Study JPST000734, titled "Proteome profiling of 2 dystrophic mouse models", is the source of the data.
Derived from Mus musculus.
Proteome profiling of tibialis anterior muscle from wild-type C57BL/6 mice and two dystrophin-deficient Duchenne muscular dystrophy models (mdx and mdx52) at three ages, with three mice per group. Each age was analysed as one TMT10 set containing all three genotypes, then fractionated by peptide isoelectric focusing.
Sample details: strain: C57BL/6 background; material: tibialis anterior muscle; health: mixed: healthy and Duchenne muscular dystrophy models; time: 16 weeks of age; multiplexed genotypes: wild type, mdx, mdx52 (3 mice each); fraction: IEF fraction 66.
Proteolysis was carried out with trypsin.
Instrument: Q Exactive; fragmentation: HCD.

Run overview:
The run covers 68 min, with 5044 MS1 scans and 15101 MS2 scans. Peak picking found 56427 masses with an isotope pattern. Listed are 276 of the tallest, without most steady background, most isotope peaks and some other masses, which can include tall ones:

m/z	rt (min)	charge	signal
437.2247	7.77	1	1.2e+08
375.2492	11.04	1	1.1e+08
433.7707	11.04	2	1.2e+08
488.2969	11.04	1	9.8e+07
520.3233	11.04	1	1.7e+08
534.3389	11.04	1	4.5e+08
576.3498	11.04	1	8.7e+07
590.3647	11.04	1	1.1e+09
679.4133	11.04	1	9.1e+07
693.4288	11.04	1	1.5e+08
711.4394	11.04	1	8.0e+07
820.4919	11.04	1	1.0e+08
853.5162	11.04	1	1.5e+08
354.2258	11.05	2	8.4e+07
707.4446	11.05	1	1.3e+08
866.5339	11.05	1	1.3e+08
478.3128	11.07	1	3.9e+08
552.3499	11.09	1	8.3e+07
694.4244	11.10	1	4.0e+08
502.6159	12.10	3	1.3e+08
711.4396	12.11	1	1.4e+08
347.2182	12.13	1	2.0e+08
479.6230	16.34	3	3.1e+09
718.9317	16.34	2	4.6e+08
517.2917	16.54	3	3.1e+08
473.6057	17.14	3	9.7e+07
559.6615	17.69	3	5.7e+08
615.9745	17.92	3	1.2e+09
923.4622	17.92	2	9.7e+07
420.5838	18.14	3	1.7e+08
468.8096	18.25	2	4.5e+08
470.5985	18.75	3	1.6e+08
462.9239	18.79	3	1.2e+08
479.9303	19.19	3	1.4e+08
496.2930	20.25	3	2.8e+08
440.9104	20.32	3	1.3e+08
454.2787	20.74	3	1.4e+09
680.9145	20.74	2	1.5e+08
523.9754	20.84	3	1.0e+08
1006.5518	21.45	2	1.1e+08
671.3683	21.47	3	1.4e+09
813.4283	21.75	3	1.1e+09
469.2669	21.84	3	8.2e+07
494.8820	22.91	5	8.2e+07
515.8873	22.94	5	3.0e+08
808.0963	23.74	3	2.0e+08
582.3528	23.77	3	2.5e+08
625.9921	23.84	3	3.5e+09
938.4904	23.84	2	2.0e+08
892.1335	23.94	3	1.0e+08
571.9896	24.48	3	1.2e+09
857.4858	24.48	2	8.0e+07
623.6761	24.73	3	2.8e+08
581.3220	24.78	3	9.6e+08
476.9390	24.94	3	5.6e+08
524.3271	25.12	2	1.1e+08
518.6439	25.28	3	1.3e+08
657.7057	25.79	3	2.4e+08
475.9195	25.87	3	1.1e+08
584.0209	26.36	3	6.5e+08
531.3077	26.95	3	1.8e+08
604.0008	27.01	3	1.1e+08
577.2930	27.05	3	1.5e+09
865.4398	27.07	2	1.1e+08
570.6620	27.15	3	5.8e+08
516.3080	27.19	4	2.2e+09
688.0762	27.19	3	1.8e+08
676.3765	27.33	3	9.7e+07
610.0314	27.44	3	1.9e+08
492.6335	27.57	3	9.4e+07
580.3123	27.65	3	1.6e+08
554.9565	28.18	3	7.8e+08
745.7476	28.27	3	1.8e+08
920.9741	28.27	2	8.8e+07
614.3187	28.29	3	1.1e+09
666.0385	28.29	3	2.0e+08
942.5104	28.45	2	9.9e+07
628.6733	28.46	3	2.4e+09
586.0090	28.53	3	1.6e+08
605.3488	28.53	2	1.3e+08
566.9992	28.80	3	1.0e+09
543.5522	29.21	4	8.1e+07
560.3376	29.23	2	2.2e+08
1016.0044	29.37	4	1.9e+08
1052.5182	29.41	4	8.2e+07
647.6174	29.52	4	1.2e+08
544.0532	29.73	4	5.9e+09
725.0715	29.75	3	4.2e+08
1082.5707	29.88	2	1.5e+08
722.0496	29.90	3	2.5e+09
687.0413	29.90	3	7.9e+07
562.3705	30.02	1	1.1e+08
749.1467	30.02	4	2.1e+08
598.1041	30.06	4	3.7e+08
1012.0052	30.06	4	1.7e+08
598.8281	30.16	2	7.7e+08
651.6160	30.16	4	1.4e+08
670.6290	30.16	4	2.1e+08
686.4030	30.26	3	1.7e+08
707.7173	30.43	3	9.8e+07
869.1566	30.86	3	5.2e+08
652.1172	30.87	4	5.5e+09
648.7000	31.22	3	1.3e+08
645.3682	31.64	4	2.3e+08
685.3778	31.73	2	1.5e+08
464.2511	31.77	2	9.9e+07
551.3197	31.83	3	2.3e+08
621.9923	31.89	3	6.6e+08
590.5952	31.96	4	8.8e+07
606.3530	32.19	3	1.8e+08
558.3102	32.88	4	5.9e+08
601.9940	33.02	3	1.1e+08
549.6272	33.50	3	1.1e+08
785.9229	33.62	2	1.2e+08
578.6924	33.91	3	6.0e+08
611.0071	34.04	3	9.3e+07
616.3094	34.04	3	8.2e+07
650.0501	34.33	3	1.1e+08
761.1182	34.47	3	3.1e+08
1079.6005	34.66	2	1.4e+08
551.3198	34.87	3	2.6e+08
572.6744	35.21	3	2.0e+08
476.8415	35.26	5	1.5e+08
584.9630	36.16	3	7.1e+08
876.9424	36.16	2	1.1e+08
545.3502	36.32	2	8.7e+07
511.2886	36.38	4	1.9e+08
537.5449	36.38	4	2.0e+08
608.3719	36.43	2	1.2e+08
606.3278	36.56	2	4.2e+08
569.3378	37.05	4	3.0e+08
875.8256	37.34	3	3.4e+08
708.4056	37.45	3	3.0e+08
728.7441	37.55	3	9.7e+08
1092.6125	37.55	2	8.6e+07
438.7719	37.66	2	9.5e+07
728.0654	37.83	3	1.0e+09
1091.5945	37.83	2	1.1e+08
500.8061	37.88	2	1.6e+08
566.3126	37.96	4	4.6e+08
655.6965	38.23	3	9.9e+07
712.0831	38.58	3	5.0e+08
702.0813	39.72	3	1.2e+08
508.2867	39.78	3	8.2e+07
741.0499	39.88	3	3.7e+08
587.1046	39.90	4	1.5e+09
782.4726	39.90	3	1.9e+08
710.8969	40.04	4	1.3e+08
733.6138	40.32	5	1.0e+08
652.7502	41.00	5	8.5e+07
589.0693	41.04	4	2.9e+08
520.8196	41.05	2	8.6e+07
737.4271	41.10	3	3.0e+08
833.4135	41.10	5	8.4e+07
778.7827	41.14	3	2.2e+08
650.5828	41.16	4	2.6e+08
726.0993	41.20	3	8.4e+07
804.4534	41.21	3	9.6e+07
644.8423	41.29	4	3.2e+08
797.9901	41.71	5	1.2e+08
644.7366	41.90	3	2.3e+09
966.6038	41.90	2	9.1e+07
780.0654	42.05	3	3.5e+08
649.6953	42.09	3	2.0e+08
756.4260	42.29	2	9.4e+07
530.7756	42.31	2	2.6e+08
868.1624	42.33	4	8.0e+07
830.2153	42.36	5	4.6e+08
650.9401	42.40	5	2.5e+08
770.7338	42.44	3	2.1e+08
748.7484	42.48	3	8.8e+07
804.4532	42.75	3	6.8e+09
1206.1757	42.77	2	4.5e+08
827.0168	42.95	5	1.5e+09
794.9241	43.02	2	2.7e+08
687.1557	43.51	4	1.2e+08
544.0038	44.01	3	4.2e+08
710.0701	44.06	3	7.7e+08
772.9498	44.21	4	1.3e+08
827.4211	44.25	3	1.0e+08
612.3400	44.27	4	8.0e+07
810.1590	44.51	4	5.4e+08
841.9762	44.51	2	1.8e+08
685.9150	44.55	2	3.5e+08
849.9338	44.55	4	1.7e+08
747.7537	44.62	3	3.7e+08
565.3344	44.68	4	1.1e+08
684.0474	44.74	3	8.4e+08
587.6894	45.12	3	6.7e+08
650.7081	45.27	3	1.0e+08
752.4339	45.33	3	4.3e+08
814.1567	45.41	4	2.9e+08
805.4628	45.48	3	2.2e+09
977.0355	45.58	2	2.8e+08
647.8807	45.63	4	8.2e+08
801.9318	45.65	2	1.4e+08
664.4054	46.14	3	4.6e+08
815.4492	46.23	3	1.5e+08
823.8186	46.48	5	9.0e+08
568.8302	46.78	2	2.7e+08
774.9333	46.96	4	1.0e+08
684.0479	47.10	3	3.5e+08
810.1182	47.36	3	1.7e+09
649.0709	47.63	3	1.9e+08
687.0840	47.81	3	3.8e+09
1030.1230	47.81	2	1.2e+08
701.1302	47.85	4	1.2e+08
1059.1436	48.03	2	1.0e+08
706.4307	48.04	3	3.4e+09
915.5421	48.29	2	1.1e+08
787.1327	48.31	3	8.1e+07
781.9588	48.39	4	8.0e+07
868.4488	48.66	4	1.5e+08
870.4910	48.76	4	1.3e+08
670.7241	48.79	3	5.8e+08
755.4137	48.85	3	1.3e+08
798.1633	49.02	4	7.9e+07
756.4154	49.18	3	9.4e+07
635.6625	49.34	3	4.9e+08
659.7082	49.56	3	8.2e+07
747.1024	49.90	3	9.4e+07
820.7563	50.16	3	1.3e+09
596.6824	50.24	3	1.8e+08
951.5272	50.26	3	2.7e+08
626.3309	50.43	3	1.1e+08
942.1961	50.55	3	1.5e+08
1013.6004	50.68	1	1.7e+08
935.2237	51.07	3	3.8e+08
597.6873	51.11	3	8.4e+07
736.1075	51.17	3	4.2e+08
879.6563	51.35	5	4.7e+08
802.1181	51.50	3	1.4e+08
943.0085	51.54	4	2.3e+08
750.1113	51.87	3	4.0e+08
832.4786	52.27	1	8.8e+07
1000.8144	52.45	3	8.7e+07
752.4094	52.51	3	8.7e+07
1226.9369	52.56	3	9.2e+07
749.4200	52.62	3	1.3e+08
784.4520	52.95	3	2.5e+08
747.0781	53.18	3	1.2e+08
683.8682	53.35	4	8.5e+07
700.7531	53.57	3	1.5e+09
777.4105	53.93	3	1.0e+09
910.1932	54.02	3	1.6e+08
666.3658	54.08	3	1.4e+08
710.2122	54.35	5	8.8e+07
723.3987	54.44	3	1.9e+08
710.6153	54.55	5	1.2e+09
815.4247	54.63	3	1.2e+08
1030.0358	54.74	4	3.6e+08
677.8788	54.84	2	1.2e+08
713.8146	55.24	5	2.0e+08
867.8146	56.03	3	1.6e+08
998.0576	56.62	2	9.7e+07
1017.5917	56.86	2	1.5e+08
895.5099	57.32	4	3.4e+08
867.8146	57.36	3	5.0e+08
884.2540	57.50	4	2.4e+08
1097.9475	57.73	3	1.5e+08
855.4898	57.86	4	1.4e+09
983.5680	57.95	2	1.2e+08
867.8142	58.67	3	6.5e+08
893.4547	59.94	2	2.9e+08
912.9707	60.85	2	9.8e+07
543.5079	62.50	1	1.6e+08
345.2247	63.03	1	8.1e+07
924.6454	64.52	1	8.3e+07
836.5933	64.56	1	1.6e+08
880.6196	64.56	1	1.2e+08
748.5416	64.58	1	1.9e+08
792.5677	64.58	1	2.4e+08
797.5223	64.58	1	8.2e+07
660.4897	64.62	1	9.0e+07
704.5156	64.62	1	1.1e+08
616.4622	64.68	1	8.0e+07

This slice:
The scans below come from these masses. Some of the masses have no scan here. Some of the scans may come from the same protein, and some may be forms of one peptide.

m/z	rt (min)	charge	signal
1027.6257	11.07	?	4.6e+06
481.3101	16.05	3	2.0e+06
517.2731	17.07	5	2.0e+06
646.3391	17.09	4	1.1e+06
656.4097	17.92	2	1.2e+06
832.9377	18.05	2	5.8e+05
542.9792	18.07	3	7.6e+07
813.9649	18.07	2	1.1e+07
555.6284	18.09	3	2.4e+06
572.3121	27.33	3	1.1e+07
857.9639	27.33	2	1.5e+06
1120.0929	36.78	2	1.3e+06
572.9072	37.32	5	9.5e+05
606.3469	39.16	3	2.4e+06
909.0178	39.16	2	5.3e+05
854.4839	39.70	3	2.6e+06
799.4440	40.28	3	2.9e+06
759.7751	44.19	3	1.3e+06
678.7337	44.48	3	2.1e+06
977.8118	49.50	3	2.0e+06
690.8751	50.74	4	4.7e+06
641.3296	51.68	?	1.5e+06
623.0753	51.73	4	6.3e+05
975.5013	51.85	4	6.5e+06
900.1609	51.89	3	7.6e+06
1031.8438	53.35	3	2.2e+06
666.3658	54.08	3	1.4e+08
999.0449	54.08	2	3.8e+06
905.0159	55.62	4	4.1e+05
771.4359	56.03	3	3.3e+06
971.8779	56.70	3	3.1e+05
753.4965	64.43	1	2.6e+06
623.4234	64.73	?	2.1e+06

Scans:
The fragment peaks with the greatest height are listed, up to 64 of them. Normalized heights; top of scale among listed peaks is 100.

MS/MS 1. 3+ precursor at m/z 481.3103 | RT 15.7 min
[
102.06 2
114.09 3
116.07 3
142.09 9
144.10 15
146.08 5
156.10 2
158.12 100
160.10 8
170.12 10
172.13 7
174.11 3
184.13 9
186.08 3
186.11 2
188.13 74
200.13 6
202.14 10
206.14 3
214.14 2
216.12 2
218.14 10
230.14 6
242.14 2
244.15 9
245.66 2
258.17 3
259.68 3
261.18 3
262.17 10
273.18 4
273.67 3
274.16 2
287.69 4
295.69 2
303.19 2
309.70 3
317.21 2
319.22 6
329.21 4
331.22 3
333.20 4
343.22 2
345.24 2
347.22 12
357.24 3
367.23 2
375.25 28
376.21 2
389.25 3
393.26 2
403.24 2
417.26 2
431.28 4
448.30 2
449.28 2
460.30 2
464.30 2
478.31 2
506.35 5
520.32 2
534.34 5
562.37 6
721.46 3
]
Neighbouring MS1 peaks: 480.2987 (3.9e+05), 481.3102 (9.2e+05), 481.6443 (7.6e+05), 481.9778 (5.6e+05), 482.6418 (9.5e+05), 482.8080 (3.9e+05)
Plausible peptides: no reliable match

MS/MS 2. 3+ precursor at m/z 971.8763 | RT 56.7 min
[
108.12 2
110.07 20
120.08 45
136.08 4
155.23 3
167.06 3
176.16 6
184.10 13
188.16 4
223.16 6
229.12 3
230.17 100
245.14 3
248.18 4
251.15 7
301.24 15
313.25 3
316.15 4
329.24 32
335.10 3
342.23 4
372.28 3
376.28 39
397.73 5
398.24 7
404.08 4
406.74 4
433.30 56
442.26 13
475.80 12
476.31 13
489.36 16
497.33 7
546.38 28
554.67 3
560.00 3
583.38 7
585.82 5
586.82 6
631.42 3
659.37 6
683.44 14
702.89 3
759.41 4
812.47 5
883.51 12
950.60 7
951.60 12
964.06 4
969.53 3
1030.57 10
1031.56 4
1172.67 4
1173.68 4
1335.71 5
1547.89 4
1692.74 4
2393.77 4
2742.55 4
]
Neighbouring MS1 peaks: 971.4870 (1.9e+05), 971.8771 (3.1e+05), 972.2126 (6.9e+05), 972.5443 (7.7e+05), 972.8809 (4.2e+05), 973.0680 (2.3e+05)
Plausible peptides:
  [TMT6plex]-VPASK[Succinyl]AFTGFIVEADTPGIHIGK[TMT6plex], probability 90%
From: Medium-chain specific acyl-CoA dehydrogenase, mitochondrial (Acadm, P45952)
Fragment matches: immonium H at 110.07, immonium F at 120.08, int. IH-CO at 223.16, int. VE at 229.12, intact tag at 230.17, int. IH at 251.15, a(1) at 301.24, int. SK[Succinyl] at 316.15, b(1) at 329.24, y(4) 2+ at 342.23, y(1) at 376.28, b(5)-H2O 2+ at 397.73, b(5) 2+ at 406.74, y(2) at 433.30, b(6) 2+ at 442.26, y(7) 2+ at 475.80, y(7) 2+ iso1 at 476.31, b(3) at 497.33, y(3) at 546.38, b(9)-H2O 2+ at 585.82, y(4) at 683.44, b(5) at 812.47, b(6) at 883.51, y(7) at 950.60, b(7) at 1030.57, b(10) at 1335.71

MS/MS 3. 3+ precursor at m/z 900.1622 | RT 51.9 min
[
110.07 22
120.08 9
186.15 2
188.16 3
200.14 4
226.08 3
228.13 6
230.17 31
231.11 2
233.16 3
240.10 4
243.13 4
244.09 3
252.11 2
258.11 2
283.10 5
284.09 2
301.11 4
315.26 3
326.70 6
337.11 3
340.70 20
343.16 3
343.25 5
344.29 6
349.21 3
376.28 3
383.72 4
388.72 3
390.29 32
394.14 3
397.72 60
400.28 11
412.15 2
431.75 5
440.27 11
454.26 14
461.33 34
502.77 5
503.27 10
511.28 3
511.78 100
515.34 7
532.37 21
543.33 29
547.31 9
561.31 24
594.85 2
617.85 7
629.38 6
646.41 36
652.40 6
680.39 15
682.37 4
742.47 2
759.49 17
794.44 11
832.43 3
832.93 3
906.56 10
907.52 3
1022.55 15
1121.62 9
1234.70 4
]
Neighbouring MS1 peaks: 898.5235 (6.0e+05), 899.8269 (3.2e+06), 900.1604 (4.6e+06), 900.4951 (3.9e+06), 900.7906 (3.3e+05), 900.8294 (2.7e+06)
Plausible peptides:
  [TMT6plex]-LGE[Methyl]HNINVLE[Methyl]GNEQFVNSAK[TMT6plex], probability 20%
  [TMT6plex]-LGE[Methyl]HNINVLEGNE[Methyl]QFVNSAK[TMT6plex], probability 20%
  something else, probability 60%
Positional isomers that this scan does not fully resolve.
From: Trypsin-4 (Try4, Q9R0T7) (or a close relative), if the peptide is right
Fragment matches, taking the likeliest candidate: immonium H at 110.07, immonium F at 120.08, intact tag at 230.17, int. GNE-H2O at 283.10, int. GNE at 301.11, a(1) at 315.26, b(4) 2+ at 340.70, b(1) at 343.25, y(1) at 376.28, b(5)-H2O 2+ at 388.72, b(5) 2+ at 397.72, b(2) at 400.28, b(6) 2+ at 454.26, b(7)-NH3 2+ at 502.77, a(3) at 515.34, b(3) at 543.33, a(4) at 652.40, b(4) at 680.39, b(5) at 794.44, b(6) at 907.52

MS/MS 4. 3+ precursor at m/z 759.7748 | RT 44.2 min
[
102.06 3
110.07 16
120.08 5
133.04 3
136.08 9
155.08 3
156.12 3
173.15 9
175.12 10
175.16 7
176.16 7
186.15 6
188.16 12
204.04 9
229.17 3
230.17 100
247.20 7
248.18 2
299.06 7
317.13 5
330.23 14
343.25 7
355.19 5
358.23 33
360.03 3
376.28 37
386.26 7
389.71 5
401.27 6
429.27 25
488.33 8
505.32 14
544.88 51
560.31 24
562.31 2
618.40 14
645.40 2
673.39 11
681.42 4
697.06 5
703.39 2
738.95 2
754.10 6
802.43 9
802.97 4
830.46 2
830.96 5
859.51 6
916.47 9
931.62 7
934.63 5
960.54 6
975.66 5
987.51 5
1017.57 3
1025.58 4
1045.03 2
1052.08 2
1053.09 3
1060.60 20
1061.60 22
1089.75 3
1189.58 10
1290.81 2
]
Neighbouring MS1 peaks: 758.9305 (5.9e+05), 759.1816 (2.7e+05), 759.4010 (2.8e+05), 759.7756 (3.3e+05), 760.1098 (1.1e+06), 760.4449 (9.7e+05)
Plausible peptides:
  [TMT6plex]-QAMLENASDIK[TMT6plex]LEK[TMT6plex], probability 99%
From: ATP-binding cassette sub-family F member 1 (Abcf1, Q6P542)
Fragment matches: immonium E at 102.06, intact tag at 230.17, a(1) at 330.23, b(1) at 358.23, y(1) at 376.28, a(2) at 401.27, b(2) at 429.27, y(4) 2+ at 488.33, y(2) at 505.32, y(5) 2+ at 544.88, b(3) at 560.31, y(3) at 618.40, a(4) at 645.40, b(4) at 673.39, y(8) 2+ at 681.42, precursor-NH3 3+ at 754.10, b(5) at 802.43, y(10) 2+ at 802.97, b(11) 2+ at 830.46, b(11) 2+ iso1 at 830.96, y(11) 2+ at 859.51, b(6) at 916.47, y(13) 2+ at 960.54, y(4) at 975.66, b(7) at 987.51, b(9) at 1189.58, y(7) at 1290.81

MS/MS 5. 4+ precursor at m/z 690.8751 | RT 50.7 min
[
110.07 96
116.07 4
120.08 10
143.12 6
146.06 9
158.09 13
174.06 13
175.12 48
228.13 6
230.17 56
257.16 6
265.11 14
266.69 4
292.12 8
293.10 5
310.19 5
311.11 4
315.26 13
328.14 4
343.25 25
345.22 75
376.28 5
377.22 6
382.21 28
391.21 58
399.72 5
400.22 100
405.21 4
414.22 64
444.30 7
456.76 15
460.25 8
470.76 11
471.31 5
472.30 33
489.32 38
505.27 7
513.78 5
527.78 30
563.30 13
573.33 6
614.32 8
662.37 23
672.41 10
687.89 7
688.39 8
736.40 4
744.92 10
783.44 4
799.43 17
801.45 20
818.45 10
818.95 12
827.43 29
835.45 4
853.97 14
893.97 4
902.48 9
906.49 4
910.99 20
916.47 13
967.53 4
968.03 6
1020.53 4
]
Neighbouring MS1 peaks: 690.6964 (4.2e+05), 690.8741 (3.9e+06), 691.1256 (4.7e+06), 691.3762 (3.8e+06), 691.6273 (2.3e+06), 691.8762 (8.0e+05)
Plausible peptides:
  [TMT6plex]-IEW[Dioxidation]HLNAFNTK[TMT6plex]DEVIDAVR, probability 90%
From: Collagen alpha-1(XIV) chain (Col14a1, Q80X19)
Fragment matches: immonium H at 110.07, immonium F at 120.08, y(1)-NH3 at 158.09, y(1) at 175.12, int. LN at 228.13, intact tag at 230.17, y(2)-NH3 at 257.16, a(1) at 315.26, b(1) at 343.25, y(3) at 345.22, b(4)-H2O 2+ at 405.21, b(4) 2+ at 414.22, a(2) at 444.30, y(4) at 460.25, b(5) 2+ at 470.76, b(2) at 472.30, b(6) 2+ at 527.78, b(7) 2+ at 563.30, y(5) at 573.33, a(3) at 662.37, y(6) at 672.41, y(10) 2+ at 687.89, int. NTK[TMT6plex]D at 688.39, y(11)-NH3 2+ at 736.40, y(11) 2+ at 744.92, y(7)-H2O at 783.44, a(4) at 799.43, y(7) at 801.45, y(12) 2+ at 818.45, y(12) 2+ iso1 at 818.95, b(4) at 827.43, y(13) 2+ at 853.97, y(14)-NH3 2+ at 902.48, y(14) 2+ at 910.99, y(8) at 916.47, y(15) 2+ at 967.53, y(15) 2+ iso1 at 968.03

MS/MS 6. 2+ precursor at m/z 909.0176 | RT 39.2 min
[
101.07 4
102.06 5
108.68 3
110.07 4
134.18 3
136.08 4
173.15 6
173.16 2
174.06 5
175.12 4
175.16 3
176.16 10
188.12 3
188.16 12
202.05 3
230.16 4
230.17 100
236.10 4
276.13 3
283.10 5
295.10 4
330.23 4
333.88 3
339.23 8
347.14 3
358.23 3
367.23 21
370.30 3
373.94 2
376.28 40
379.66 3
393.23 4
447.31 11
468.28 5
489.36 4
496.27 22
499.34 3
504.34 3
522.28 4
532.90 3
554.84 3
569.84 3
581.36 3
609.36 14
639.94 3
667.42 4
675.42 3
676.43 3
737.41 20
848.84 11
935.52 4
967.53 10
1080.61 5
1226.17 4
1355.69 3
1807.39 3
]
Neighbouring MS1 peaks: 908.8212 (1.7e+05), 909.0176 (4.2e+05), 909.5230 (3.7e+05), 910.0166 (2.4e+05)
Plausible peptides:
  [TMT6plex]-HEIQIYEEVAK[TMT6plex], probability 99%
From: Protein PALS2 (Pals2, Q9JLB0)
Fragment matches: immonium Q at 101.07, immonium H at 110.07, immonium Y at 136.08, intact tag at 230.17, a(1) at 339.23, b(1) at 367.23, y(1) at 376.28, y(2) at 447.31, a(2) at 468.28, b(2) at 496.27, a(3) at 581.36, b(3) at 609.36, y(4) at 675.42, b(4) at 737.41, y(6) at 967.53, y(7) at 1080.61

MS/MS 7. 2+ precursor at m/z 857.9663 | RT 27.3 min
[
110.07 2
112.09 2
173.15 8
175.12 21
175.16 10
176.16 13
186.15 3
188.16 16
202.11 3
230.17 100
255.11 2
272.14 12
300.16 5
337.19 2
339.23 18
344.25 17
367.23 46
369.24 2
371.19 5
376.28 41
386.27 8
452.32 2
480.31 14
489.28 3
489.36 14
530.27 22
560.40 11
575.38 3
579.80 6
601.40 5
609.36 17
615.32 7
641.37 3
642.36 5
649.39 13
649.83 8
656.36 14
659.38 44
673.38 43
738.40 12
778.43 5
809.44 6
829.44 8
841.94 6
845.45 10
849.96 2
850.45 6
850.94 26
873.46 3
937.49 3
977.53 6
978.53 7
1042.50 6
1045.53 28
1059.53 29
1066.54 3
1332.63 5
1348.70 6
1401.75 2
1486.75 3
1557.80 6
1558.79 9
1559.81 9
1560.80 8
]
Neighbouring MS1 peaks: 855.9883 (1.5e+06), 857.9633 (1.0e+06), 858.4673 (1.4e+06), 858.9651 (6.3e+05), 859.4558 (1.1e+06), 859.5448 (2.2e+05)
Plausible peptides:
  [TMT6plex]-HLEEAQEC[Carbamidomethyl]LK[TMT6plex], probability 99%
From: Centromere/kinetochore protein zw10 homolog (Zw10, O54692)
Fragment matches: immonium H at 110.07, intact tag at 230.17, a(1) at 339.23, b(1) at 367.23, y(1) at 376.28, a(2) at 452.32, b(2) at 480.31, y(2) at 489.36, b(3) at 609.36, y(3) at 649.39, b(4) at 738.40, y(4) at 778.43, b(5) at 809.44, b(6) at 937.49, y(6) at 977.53, y(6) iso1 at 978.53, b(7) at 1066.54, y(9) at 1348.70

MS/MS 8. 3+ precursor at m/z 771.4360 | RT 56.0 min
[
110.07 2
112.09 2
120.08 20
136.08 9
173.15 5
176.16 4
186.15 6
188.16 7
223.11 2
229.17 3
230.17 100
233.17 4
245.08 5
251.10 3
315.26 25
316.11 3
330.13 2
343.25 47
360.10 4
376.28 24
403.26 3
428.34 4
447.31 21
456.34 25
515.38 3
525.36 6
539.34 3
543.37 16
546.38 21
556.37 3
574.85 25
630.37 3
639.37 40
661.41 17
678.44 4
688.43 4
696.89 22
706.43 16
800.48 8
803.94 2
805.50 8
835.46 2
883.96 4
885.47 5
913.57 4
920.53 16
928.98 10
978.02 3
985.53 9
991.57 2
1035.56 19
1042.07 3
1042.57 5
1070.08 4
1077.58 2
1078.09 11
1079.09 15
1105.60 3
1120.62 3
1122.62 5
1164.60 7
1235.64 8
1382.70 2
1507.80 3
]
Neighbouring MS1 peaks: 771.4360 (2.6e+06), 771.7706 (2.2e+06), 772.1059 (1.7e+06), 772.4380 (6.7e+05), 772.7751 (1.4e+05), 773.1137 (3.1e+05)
Plausible peptides:
  [TMT6plex]-LLSYVDDEAFIRDVAK[TMT6plex], probability 99%
From: Glycogen phosphorylase, muscle form (Pygm, Q9WUB3)
Fragment matches: immonium R-NH3 at 112.09, immonium F at 120.08, immonium Y at 136.08, int. SY-CO at 223.11, intact tag at 230.17, int. DE at 245.08, int. SY at 251.10, a(1) at 315.26, int. DEA at 316.11, int. VDD at 330.13, b(1) at 343.25, int. DDE at 360.10, y(1) at 376.28, a(2) at 428.34, y(2) at 447.31, b(2) at 456.34, a(3) at 515.38, b(3)-H2O at 525.36, y(7) 2+ at 539.34, b(3) at 543.37, y(3) at 546.38, y(8) 2+ at 574.85, y(9)-H2O 2+ at 630.37, y(9) 2+ at 639.37, y(4) at 661.41, a(4) at 678.44, b(4)-H2O at 688.43, y(10) 2+ at 696.89, b(4) at 706.43, y(5)-NH3 at 800.48, y(12) 2+ at 803.94, b(5) at 805.50, b(13) 2+ at 883.96, y(13) 2+ at 885.47, y(6)-NH3 at 913.57, b(6) at 920.53, y(14) 2+ at 928.98, y(15) 2+ at 985.53, b(7) at 1035.56, b(8) at 1164.60, b(9) at 1235.64, b(10) at 1382.70, y(11) at 1507.80

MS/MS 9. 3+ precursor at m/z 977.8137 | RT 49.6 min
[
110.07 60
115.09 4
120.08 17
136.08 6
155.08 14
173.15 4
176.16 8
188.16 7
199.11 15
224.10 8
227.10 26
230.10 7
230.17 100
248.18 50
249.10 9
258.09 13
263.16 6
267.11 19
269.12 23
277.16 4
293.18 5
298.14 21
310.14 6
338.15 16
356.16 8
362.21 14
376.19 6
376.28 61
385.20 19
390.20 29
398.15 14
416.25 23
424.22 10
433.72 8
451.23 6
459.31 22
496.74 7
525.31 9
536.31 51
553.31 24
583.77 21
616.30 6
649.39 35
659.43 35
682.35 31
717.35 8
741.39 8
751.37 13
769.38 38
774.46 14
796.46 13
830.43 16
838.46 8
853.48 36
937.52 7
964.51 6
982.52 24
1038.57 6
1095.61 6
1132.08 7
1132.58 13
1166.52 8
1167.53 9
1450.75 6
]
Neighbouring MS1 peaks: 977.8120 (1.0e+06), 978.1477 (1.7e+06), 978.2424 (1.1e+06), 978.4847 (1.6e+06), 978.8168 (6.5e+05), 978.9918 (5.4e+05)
Plausible peptides:
  [TMT6plex]-WHESPC[Carbamidomethyl]GTPEAPGNSIEGFLC[Carbamidomethyl]K[TMT6plex], probability 99%
From: Complement component C1q receptor (Cd93, O89103)
Fragment matches: immonium H at 110.07, immonium F at 120.08, int. PG at 155.08, int. TP at 199.11, int. PE at 227.10, int. PC[Carbamidomethyl]-CO at 230.10, intact tag at 230.17, int. HE-H2O at 249.10, int. PC[Carbamidomethyl] at 258.09, int. HE at 267.11, int. PGN at 269.12, b(2) 2+ at 277.16, int. PEA at 298.14, int. PGNS at 356.16, b(4)-H2O 2+ at 376.19, y(1) at 376.28, b(4) 2+ at 385.20, b(1) at 416.25, b(5) 2+ at 433.72, a(2) at 525.31, y(2) at 536.31, b(2) at 553.31, b(8)-H2O 2+ at 583.77, y(3) at 649.39, b(3) at 682.35, a(4) at 741.39, b(4)-H2O at 751.37, b(4) at 769.38, y(4) at 796.46, y(5) at 853.48, y(6)-H2O at 964.51, y(6) at 982.52, y(7) at 1095.61, b(8)-H2O at 1166.52, b(8)-H2O iso1 at 1167.53, y(11) at 1450.75

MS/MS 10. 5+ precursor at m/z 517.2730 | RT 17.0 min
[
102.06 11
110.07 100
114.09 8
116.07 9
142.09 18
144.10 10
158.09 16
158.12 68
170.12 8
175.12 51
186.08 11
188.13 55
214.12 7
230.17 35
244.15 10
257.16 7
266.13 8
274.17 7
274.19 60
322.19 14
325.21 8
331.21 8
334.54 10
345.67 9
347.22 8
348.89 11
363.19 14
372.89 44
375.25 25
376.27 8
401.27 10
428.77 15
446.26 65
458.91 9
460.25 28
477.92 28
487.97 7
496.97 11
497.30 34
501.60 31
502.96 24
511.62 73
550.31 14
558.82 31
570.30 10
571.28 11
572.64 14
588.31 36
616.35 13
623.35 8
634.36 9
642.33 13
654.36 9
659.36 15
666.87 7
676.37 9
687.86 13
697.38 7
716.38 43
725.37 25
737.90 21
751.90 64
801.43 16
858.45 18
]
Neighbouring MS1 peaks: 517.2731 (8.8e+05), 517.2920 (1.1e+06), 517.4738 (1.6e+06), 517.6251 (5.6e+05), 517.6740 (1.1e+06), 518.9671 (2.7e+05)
Plausible peptides:
  [TMT6plex]-K[TMT6plex]REEDEEGAVNAAHQGEVR, probability 99%
From: Versican core protein (Vcan, E9PYH0)
Fragment matches: immonium E at 102.06, immonium H at 110.07, y(1)-NH3 at 158.09, y(1) at 175.12, int. VN at 214.12, intact tag at 230.17, y(2)-NH3 at 257.16, int. HQ at 266.13, y(2) at 274.19, b(4) 3+ at 334.54, y(6) 2+ at 363.19, b(5) 3+ at 372.89, b(7) 3+ at 458.91, y(4) at 460.25, b(8) 3+ at 477.92, b(9) 3+ at 501.60, b(5)-NH3 2+ at 550.31, b(5) 2+ at 558.82, y(5)-H2O at 570.30, y(5)-NH3 at 571.28, b(11) 3+ at 572.64, y(5) at 588.31, b(6) 2+ at 623.35, b(7) 2+ at 687.86, b(8) 2+ at 716.38, y(6) at 725.37, b(9) 2+ at 751.90, b(10) 2+ at 801.43, b(11) 2+ at 858.45

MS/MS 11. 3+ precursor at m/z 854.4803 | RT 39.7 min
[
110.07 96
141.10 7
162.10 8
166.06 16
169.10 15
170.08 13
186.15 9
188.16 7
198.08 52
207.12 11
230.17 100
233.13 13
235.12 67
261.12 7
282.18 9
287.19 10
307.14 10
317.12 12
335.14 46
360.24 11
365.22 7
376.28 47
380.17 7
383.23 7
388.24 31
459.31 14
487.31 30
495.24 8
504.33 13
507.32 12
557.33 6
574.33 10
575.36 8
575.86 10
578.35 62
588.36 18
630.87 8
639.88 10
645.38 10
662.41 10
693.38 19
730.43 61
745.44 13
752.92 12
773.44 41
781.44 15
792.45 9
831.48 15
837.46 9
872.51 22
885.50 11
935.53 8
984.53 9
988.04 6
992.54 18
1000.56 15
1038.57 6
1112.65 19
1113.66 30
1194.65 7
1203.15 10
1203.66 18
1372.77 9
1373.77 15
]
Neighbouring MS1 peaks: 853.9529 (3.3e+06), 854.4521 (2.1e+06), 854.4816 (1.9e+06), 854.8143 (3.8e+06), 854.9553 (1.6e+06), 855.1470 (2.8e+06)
Plausible peptides:
  [TMT6plex]-GTVTGQVQGPEEK[TMT6plex]VDAMK[TMT6plex], probability 99%
From: Acylphosphatase-2 (Acyp2, P56375)
Fragment matches: intact tag at 230.17, b(1) at 287.19, a(2) at 360.24, y(1) at 376.28, b(2) at 388.24, a(3) at 459.31, b(3) at 487.31, y(2) at 507.32, y(6) 2+ at 575.36, y(6) 2+ iso1 at 575.86, y(3) at 578.35, b(4) at 588.36, y(7)-H2O 2+ at 630.87, y(7) 2+ at 639.88, b(5) at 645.38, y(4) at 693.38, a(6) at 745.44, y(9) 2+ at 752.92, b(6) at 773.44, y(10) 2+ at 781.44, y(5) at 792.45, b(7) at 872.51, b(13) 2+ at 885.50, b(15) 2+ at 992.54, b(8) at 1000.56

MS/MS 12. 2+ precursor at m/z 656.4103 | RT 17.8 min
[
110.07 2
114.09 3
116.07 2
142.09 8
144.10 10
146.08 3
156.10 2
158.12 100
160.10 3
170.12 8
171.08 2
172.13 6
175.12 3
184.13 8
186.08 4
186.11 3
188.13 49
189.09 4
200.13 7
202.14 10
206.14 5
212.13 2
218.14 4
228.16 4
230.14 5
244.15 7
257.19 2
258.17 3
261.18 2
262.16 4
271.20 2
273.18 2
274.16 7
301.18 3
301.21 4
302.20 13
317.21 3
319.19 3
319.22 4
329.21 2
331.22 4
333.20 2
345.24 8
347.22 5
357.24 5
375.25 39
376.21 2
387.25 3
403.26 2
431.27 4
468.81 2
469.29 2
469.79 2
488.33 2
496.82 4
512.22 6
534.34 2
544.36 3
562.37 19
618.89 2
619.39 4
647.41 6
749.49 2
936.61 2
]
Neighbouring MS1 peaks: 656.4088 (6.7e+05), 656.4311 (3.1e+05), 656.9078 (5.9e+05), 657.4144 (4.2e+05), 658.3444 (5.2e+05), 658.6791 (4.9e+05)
Plausible peptides: none found

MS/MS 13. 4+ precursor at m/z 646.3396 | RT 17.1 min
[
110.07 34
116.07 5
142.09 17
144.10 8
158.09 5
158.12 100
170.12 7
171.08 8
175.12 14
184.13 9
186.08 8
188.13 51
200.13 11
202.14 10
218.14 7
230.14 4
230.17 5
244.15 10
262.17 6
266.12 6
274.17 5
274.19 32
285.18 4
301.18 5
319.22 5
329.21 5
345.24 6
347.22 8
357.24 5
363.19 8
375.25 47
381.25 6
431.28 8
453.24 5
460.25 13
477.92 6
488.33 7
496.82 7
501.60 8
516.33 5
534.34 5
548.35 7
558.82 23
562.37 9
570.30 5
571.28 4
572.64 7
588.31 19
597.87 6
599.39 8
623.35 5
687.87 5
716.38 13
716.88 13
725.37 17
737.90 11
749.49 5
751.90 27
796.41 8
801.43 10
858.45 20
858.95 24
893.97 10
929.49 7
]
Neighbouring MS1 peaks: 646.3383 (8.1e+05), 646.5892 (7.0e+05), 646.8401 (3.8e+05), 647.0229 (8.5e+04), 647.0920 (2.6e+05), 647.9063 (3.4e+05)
The same neutral mass as scan 10, at another charge and at about the same time. The peaks in common include scan 10's b(11) 2+, b(11) 3+, y(1), y(2), y(4), y(5), y(6) and y(6) 2+.
Plausible peptides:
  [TMT6plex]-K[TMT6plex]REEDEEGAVNAAHQGEVR, probability 99%
From: Versican core protein (Vcan, E9PYH0)
Fragment matches: immonium H at 110.07, y(1)-NH3 at 158.09, y(1) at 175.12, intact tag at 230.17, y(2) at 274.19, y(6) 2+ at 363.19, y(4) at 460.25, b(8) 3+ at 477.92, b(9) 3+ at 501.60, b(5) 2+ at 558.82, y(5)-H2O at 570.30, y(5)-NH3 at 571.28, b(11) 3+ at 572.64, y(5) at 588.31, b(6) 2+ at 623.35, b(7) 2+ at 687.87, b(8) 2+ at 716.38, b(8) 2+ iso1 at 716.88, y(6) at 725.37, b(9) 2+ at 751.90, y(7) at 796.41, b(10) 2+ at 801.43, b(11) 2+ at 858.45, b(11) 2+ iso1 at 858.95, b(12) 2+ at 893.97, b(13) 2+ at 929.49

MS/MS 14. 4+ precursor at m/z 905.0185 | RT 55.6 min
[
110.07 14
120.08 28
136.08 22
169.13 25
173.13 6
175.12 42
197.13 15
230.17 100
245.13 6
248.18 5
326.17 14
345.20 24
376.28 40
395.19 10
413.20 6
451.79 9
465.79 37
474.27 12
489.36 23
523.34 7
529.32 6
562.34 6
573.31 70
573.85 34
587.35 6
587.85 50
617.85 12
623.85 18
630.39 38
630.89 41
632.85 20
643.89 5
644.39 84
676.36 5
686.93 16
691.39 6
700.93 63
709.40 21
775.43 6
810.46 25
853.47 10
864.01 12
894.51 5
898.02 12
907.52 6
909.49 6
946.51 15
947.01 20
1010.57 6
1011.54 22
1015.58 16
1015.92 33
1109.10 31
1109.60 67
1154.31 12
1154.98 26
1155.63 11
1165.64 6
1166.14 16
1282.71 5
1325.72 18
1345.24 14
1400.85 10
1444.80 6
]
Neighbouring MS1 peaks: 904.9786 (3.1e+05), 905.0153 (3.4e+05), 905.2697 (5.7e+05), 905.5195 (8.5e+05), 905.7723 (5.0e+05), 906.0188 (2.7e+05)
Plausible peptides:
  [TMT6plex]-DLDK[TMT6plex]PFLLPVESVYSIPGRGTVVTGTLER, probability 90%
From: Elongation factor Tu, mitochondrial (Tufm, Q8BFR5)
Fragment matches: immonium F at 120.08, immonium Y at 136.08, int. PV-CO at 169.13, y(1) at 175.12, int. PV at 197.13, intact tag at 230.17, int. PF at 245.13, int. PVE at 326.17, b(1) at 345.20, int. PVES at 413.20, b(4) 2+ at 465.79, b(3) at 573.31, b(6) 2+ at 587.85, b(7) 2+ at 644.39, y(6) at 676.36, b(8) 2+ at 700.93, y(7) at 775.43, y(16) 2+ at 853.47, b(12)-H2O 2+ at 898.02, y(18) 2+ at 946.51, y(18) 2+ iso1 at 947.01, y(26) 3+ at 1015.58, y(26) 3+ iso1 at 1015.92, y(21) 2+ at 1109.10, y(21) 2+ iso1 at 1109.60, y(22) 2+ at 1165.64, y(13)-NH3 at 1325.72, b(8) at 1400.85

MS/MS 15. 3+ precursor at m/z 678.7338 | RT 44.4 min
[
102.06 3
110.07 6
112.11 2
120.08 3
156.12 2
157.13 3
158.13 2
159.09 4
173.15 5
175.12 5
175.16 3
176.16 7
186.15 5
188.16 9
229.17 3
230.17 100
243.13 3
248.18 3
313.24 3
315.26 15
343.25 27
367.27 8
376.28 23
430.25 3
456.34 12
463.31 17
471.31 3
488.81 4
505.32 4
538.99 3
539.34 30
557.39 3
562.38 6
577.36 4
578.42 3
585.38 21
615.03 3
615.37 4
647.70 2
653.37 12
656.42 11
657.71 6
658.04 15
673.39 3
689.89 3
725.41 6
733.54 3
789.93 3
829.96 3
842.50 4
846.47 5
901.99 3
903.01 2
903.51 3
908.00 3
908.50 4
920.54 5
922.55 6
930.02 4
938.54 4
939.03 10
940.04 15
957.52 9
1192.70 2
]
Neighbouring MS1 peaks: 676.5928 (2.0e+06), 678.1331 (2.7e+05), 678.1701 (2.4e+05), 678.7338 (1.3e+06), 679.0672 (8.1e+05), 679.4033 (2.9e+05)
Plausible peptides:
  [TMT6plex]-ILEAWDTNEK[TMT6plex]K[TMT6plex], probability 99%
From: Serine/threonine-protein phosphatase 6 regulatory subunit 3 (Ppp6r3, Q922D4)
Fragment matches: immonium E at 102.06, immonium W at 159.09, intact tag at 230.17, a(1) at 315.26, b(1) at 343.25, y(2) 2+ at 367.27, y(1) at 376.28, b(2) at 456.34, y(4) 2+ at 488.81, y(5) 2+ at 539.34, a(3) at 557.39, b(3) at 585.38, b(4) at 656.42, y(7) 2+ at 689.89, y(8) 2+ at 725.41, y(2) at 733.54, y(9) 2+ at 789.93, b(10) 2+ at 829.96, b(5) at 842.50, y(10) 2+ at 846.47, b(6) at 957.52, y(6) at 1192.70

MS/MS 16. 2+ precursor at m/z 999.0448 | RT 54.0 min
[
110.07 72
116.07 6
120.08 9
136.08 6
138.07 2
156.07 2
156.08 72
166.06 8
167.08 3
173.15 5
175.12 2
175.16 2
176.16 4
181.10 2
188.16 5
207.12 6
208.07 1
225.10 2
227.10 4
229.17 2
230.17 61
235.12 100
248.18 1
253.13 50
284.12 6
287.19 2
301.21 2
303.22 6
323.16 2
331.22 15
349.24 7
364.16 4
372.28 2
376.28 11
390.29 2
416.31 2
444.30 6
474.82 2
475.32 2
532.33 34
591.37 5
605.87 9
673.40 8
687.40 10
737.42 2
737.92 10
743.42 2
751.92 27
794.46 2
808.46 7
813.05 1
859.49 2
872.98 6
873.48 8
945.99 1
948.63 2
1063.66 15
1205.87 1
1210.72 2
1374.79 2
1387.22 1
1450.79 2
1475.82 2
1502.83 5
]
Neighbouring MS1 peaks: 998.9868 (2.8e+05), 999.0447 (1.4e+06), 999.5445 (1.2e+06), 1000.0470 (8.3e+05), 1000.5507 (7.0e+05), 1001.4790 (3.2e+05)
Plausible peptides:
  [TMT6plex]-TIFK[TMT6plex]DFYELEPH, probability 99%
From: Glycogen phosphorylase, muscle form (Pygm, Q9WUB3)
Fragment matches: immonium H at 110.07, immonium F at 120.08, immonium Y at 136.08, y(1)-H2O at 138.07, y(1) at 156.08, int. EP at 227.10, intact tag at 230.17, y(2)-H2O at 235.12, y(2) at 253.13, a(1) at 303.22, b(1) at 331.22, y(3)-H2O at 364.16, a(2) at 416.31, b(2) at 444.30, b(3) at 591.37, b(6) 2+ at 605.87, b(7) 2+ at 687.40, b(8) 2+ at 751.92, b(9) 2+ at 808.46, b(10) 2+ at 872.98, b(10) 2+ iso1 at 873.48, b(4) at 948.63, b(5) at 1063.66, b(6) at 1210.72, b(8) at 1502.83

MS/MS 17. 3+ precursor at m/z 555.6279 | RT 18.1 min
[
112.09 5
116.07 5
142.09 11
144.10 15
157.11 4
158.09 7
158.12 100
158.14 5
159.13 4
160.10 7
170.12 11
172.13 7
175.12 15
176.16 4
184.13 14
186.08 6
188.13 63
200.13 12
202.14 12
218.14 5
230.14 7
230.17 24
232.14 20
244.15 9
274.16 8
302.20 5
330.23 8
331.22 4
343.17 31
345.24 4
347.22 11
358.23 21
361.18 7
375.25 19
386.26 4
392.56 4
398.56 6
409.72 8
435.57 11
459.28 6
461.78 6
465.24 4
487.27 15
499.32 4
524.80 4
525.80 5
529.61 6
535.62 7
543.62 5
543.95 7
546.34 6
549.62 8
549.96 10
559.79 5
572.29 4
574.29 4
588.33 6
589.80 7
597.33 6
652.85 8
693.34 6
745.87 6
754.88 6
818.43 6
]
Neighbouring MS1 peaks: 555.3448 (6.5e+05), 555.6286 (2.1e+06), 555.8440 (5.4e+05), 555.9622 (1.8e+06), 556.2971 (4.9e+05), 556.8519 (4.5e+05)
Plausible peptides:
  [TMT6plex]-QEPVK[TMT6plex]PEEGR + a calcium ion in place of two protons (+37.947 Da) (site open), probability 90%
From: Transforming protein RhoA (Rhoa, Q9QUI0)
Fragment matches: immonium R-NH3 at 112.09, y(1)-H2O at 157.11, y(1)-NH3 at 158.09, y(1) at 175.12, intact tag at 230.17, y(2) at 232.14, a(1) at 330.23, y(3)-H2O at 343.17, b(1) at 358.23, y(3) at 361.18, a(2) at 459.28, b(2) at 487.27, precursor-H2O 3+ at 549.62, precursor-NH3 3+ at 549.96, y(8) 2+ at 589.80, b(7) 2+ at 652.85, int. PVK[TMT6plex]PE[Cation:Ca] at 818.43

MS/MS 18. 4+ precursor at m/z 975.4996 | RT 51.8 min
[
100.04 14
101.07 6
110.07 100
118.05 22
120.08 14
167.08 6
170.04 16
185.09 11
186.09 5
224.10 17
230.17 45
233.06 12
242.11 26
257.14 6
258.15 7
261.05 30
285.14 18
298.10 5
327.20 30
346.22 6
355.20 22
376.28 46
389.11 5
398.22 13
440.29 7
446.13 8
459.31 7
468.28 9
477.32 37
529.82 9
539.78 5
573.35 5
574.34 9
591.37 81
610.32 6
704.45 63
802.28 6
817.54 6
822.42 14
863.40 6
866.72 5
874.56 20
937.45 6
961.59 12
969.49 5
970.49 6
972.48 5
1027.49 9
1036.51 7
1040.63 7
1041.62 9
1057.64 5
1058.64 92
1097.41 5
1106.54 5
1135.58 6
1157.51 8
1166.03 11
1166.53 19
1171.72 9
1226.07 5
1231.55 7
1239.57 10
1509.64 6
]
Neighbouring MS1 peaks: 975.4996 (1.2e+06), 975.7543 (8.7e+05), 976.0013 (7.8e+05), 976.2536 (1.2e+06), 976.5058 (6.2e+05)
Plausible peptides: no reliable match

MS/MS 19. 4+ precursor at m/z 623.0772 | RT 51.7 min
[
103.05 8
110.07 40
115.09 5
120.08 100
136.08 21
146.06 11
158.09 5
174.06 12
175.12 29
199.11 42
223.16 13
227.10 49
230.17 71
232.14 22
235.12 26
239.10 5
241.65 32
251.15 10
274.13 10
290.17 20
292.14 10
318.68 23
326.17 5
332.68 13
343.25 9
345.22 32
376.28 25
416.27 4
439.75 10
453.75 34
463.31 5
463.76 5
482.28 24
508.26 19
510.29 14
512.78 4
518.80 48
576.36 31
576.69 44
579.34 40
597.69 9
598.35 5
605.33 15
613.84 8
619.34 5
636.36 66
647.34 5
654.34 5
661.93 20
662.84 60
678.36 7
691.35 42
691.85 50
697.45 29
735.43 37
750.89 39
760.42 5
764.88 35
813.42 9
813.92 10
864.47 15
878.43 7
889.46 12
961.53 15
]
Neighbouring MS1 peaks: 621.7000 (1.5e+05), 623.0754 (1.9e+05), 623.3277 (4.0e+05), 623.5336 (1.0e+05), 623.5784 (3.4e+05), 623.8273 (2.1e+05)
Plausible peptides:
  [TMT6plex]-YDRLEIW[Trp->Kynurenin]DGFPEVGPHIGR, probability 90%
From: Neuropilin-1 (Nrp1, P97333)
Fragment matches: immonium H at 110.07, immonium F at 120.08, immonium Y at 136.08, y(1)-NH3 at 158.09, y(1) at 175.12, int. PE-CO at 199.11, int. HI-CO at 223.16, int. PE at 227.10, intact tag at 230.17, y(2) at 232.14, int. PH at 235.12, y(4) 2+ at 241.65, int. HI at 251.15, y(5) 2+ at 290.17, int. GPH at 292.14, y(6) 2+ at 318.68, int. PEV at 326.17, b(3) 2+ at 332.68, y(3) at 345.22, b(5) 2+ at 453.75, y(4) at 482.28, b(2) at 508.26, b(6) 2+ at 510.29, y(5) at 579.34, b(7) 2+ at 605.33, y(6) at 636.36, b(3)-NH3 at 647.34, b(8) 2+ at 662.84, b(9) 2+ at 691.35, b(9) 2+ iso1 at 691.85, y(7) at 735.43, b(4)-NH3 at 760.42, b(10) 2+ at 764.88, b(11) 2+ at 813.42, b(11) 2+ iso1 at 813.92, y(8) at 864.47, b(5)-NH3 at 889.46, y(9) at 961.53

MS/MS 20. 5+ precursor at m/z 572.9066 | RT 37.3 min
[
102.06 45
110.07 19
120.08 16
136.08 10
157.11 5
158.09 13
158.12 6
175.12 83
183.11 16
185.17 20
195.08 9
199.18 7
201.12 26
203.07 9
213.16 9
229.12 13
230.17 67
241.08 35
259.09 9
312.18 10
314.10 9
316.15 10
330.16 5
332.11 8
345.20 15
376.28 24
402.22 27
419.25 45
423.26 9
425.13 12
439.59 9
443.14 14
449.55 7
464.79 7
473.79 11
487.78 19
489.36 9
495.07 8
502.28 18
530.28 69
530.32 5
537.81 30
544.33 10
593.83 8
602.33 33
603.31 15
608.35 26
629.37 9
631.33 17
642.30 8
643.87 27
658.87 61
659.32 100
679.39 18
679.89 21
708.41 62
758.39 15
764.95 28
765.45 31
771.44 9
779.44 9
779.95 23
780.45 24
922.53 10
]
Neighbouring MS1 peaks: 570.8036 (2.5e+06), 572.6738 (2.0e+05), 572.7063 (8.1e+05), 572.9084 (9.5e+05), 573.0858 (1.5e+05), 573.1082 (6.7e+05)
Plausible peptides:
  [TMT6plex]-DGQEVEESDIIVLENK[TMT6plex]GPHHR via the M+1 peak, probability 99%
From: Obscurin-like protein 1 (Obsl1, D3YYU8)
Fragment matches: immonium E at 102.06, immonium H at 110.07, y(1)-H2O at 157.11, y(1)-NH3 at 158.09, y(1) at 175.12, int. IV-CO at 185.17, int. EV-CO at 201.12, int. SD at 203.07, int. IV at 213.16, int. EV at 229.12, intact tag at 230.17, int. EE-H2O at 241.08, int. EE at 259.09, y(2) at 312.18, int. ESD-H2O at 314.10, int. SDI at 316.15, int. ESD at 332.11, b(1) at 345.20, b(2) at 402.22, y(9) 3+ at 439.59, a(3) at 502.28, b(3) at 530.28, y(7) 2+ at 537.81, y(8) 2+ at 602.33, y(5) at 603.31, a(4) at 631.33, b(4)-NH3 at 642.30, y(9) 2+ at 658.87, b(4) at 659.32, y(10) 2+ at 708.41, b(5) at 758.39, y(11) 2+ at 764.95, y(11) 2+ iso1 at 765.45, y(14) 2+ at 922.53

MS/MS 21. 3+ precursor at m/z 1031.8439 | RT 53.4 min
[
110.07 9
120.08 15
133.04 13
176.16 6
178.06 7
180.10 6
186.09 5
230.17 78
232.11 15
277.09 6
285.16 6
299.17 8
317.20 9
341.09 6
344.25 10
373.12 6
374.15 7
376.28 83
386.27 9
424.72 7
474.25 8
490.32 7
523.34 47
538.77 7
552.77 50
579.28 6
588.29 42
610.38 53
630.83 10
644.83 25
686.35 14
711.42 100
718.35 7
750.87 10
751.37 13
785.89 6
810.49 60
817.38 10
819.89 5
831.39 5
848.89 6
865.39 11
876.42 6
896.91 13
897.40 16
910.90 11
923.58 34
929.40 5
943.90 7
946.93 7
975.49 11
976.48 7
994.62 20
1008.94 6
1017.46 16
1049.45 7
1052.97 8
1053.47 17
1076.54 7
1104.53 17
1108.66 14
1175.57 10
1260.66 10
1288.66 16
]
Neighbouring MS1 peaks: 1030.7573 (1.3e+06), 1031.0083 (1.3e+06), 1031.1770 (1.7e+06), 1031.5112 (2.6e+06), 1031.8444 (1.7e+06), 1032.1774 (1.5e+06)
Plausible peptides:
  [TMT6plex]-REC[Carbamidomethyl]NSVEALM[Oxidation]EC[Carbamidomethyl]C[Carbamidomethyl]VNALVTSFK[TMT6plex] via the M+2 peak, probability 99%
From: Cullin-5 (Cul5, Q9D5V5)
Fragment matches: immonium F at 120.08, immonium C(cam) at 133.04, int. NA at 186.09, intact tag at 230.17, int. M[Oxidation]E at 277.09, int. VNA at 285.16, int. NAL at 299.17, int. C[Carbamidomethyl]VN at 374.15, y(1) at 376.28, b(1) at 386.27, y(2) at 523.34, b(7) 2+ at 552.77, b(8)-H2O 2+ at 579.28, b(8) 2+ at 588.29, y(3) at 610.38, b(9) 2+ at 644.83, y(4) at 711.42, b(10) 2+ at 718.35, y(5) at 810.49, b(5) at 876.42, y(6) at 923.58, b(6) at 975.49, y(7) at 994.62, b(15) 2+ at 1049.45, a(7) at 1076.54, b(7) at 1104.53, y(8) at 1108.66, b(8) at 1175.57, a(9) at 1260.66, b(9) at 1288.66

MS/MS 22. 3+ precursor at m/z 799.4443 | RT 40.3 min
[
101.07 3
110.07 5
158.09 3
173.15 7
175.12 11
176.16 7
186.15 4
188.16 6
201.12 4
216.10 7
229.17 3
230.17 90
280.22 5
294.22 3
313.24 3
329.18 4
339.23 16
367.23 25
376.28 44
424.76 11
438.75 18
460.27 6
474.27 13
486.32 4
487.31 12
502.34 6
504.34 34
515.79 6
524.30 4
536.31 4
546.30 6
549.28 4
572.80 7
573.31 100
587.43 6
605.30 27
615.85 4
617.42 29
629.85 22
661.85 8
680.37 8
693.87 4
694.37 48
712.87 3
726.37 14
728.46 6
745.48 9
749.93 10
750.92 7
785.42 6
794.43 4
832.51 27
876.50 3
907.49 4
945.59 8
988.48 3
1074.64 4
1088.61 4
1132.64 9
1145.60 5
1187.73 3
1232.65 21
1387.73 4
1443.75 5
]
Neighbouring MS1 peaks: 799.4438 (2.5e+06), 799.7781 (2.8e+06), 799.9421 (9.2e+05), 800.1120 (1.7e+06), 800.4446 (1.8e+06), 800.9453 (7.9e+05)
Plausible peptides:
  [TMT6plex]-K[TMT6plex]C[Carbamidomethyl]EAM[Oxidation]DLEISQLQK[TMT6plex], probability 99%
From: Guanylate-binding protein 7 (Gbp7, Q91Z40)
Fragment matches: immonium Q at 101.07, intact tag at 230.17, b(1) 2+ at 294.22, int. ISQ at 329.18, y(1) at 376.28, b(3) 2+ at 438.75, b(4) 2+ at 474.27, y(2)-H2O at 486.32, y(2)-NH3 at 487.31, y(2) at 504.34, b(1) at 587.43, b(6) 2+ at 605.30, y(3) at 617.42, b(7) 2+ at 661.85, b(8) 2+ at 726.37, y(4)-NH3 at 728.46, y(4) at 745.48, y(5) at 832.51, b(3) at 876.50, y(6) at 945.59, y(7) at 1074.64, b(6)-CH4SO at 1145.60, y(8) at 1187.73, b(8)-CH4SO at 1387.73

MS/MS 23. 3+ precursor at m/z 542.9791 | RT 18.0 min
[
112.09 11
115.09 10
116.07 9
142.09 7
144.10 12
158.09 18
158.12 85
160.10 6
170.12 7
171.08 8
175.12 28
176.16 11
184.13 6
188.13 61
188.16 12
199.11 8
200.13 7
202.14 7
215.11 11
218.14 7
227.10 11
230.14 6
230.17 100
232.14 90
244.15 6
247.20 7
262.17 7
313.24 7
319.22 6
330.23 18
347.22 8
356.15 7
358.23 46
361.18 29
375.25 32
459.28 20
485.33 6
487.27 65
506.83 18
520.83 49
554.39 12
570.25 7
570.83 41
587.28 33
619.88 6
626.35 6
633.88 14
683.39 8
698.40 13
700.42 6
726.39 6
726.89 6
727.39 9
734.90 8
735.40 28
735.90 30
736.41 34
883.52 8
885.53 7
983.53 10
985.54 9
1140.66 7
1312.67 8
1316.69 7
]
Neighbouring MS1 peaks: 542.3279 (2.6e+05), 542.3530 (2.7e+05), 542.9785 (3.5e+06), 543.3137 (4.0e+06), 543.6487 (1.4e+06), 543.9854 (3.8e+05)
Relative to scan 17, this peptide measures about 37.95 Da lighter. Recurring here: scan 17's b(1), b(2), y(1), y(2) and y(3). Shifted by that mass, divided by the ion's charge: scan 17's b(7) 2+ to 633.88, y(8) 2+ to 570.83.
Plausible peptides:
  [TMT6plex]-QEPVK[TMT6plex]PEEGR, probability 99%
From: Transforming protein RhoA (Rhoa, Q9QUI0)
Fragment matches: immonium R-NH3 at 112.09, y(1)-NH3 at 158.09, y(1) at 175.12, int. EP-CO at 199.11, y(2)-NH3 at 215.11, int. EP at 227.10, intact tag at 230.17, y(2) at 232.14, a(1) at 330.23, int. PEE at 356.15, b(1) at 358.23, y(3) at 361.18, a(2) at 459.28, b(2) at 487.27, b(5) 2+ at 520.83, int. PVK[TMT6plex] at 554.39, y(5)-NH3 at 570.25, y(8) 2+ at 570.83, y(5) at 587.28, y(9)-H2O 2+ at 626.35, b(7) 2+ at 633.88, b(4) at 683.39, b(8) 2+ at 698.40, y(8) at 1140.66

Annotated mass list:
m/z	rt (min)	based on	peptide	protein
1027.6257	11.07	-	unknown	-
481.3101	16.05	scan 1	unknown	-
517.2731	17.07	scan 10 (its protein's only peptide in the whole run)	[TMT6plex]-K[TMT6plex]REEDEEGAVNAAHQGEVR	Vcan (rests on one peptide)
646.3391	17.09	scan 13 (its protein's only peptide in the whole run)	[TMT6plex]-K[TMT6plex]REEDEEGAVNAAHQGEVR	Vcan (rests on one peptide)
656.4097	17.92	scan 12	unknown	-
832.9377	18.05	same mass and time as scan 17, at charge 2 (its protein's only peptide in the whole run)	[TMT6plex]-QEPVK[TMT6plex]PEEGR with a calcium ion in place of two protons (+37.947 Da) (unlocalised)	Rhoa (rests on one peptide)
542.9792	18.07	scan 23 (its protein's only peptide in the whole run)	[TMT6plex]-QEPVK[TMT6plex]PEEGR	Rhoa (rests on one peptide)
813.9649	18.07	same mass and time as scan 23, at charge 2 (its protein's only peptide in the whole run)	[TMT6plex]-QEPVK[TMT6plex]PEEGR	Rhoa (rests on one peptide)
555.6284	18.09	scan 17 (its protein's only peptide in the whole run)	[TMT6plex]-QEPVK[TMT6plex]PEEGR, carrying a calcium ion in place of two protons (+37.947 Da) at an undetermined site	Rhoa (rests on one peptide)
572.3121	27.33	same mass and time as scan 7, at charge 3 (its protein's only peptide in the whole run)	[TMT6plex]-HLEEAQEC[Carbamidomethyl]LK[TMT6plex]	Zw10 (rests on one peptide)
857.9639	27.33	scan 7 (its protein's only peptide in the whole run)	[TMT6plex]-HLEEAQEC[Carbamidomethyl]LK[TMT6plex]	Zw10 (rests on one peptide)
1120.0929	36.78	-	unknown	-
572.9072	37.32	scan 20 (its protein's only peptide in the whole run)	[TMT6plex]-DGQEVEESDIIVLENK[TMT6plex]GPHHR via the M+1 peak	Obsl1 (rests on one peptide)
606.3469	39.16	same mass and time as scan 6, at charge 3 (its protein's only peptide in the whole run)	[TMT6plex]-HEIQIYEEVAK[TMT6plex]	Pals2 (rests on one peptide)
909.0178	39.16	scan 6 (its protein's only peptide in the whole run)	[TMT6plex]-HEIQIYEEVAK[TMT6plex]	Pals2 (rests on one peptide)
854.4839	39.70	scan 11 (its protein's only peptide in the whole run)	[TMT6plex]-GTVTGQVQGPEEK[TMT6plex]VDAMK[TMT6plex]	Acyp2 (rests on one peptide)
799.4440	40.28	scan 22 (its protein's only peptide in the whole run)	[TMT6plex]-K[TMT6plex]C[Carbamidomethyl]EAM[Oxidation]DLEISQLQK[TMT6plex]	Gbp7 (rests on one peptide)
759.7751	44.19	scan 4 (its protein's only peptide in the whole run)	[TMT6plex]-QAMLENASDIK[TMT6plex]LEK[TMT6plex]	Abcf1 (rests on one peptide)
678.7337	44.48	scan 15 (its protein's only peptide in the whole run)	[TMT6plex]-ILEAWDTNEK[TMT6plex]K[TMT6plex]	Ppp6r3 (rests on one peptide)
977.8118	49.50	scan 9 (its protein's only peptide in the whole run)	[TMT6plex]-WHESPC[Carbamidomethyl]GTPEAPGNSIEGFLC[Carbamidomethyl]K[TMT6plex]	Cd93 (rests on one peptide)
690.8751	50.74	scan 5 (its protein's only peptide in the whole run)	[TMT6plex]-IEW[Dioxidation]HLNAFNTK[TMT6plex]DEVIDAVR	Col14a1 (rests on one peptide)
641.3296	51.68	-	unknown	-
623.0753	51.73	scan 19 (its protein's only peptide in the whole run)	[TMT6plex]-YDRLEIW[Trp->Kynurenin]DGFPEVGPHIGR	Nrp1 (rests on one peptide)
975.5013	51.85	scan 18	unknown	-
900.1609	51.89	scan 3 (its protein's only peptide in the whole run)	[TMT6plex]-LGE[Methyl]HNINVLE[Methyl]GNEQFVNSAK[TMT6plex] (only a guess)	Try4 (or a close relative), if the peptide is right (rests on one peptide)
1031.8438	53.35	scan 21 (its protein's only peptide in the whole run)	[TMT6plex]-REC[Carbamidomethyl]NSVEALM[Oxidation]EC[Carbamidomethyl]C[Carbamidomethyl]VNALVTSFK[TMT6plex] via the M+2 peak	Cul5 (rests on one peptide)
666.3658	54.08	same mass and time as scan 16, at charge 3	[TMT6plex]-TIFK[TMT6plex]DFYELEPH	Pygm
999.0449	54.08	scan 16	[TMT6plex]-TIFK[TMT6plex]DFYELEPH	Pygm
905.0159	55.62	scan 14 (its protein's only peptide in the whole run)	[TMT6plex]-DLDK[TMT6plex]PFLLPVESVYSIPGRGTVVTGTLER	Tufm (rests on one peptide)
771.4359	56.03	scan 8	[TMT6plex]-LLSYVDDEAFIRDVAK[TMT6plex]	Pygm
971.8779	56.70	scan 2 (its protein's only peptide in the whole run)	[TMT6plex]-VPASK[Succinyl]AFTGFIVEADTPGIHIGK[TMT6plex]	Acadm (rests on one peptide)
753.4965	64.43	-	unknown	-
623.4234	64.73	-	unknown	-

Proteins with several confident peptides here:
- Scans 8 and 16: 2 peptides of Glycogen phosphorylase, muscle form (Pygm, Q9WUB3). These scans cover residues 467-478 and 522-537 of its 842 residues.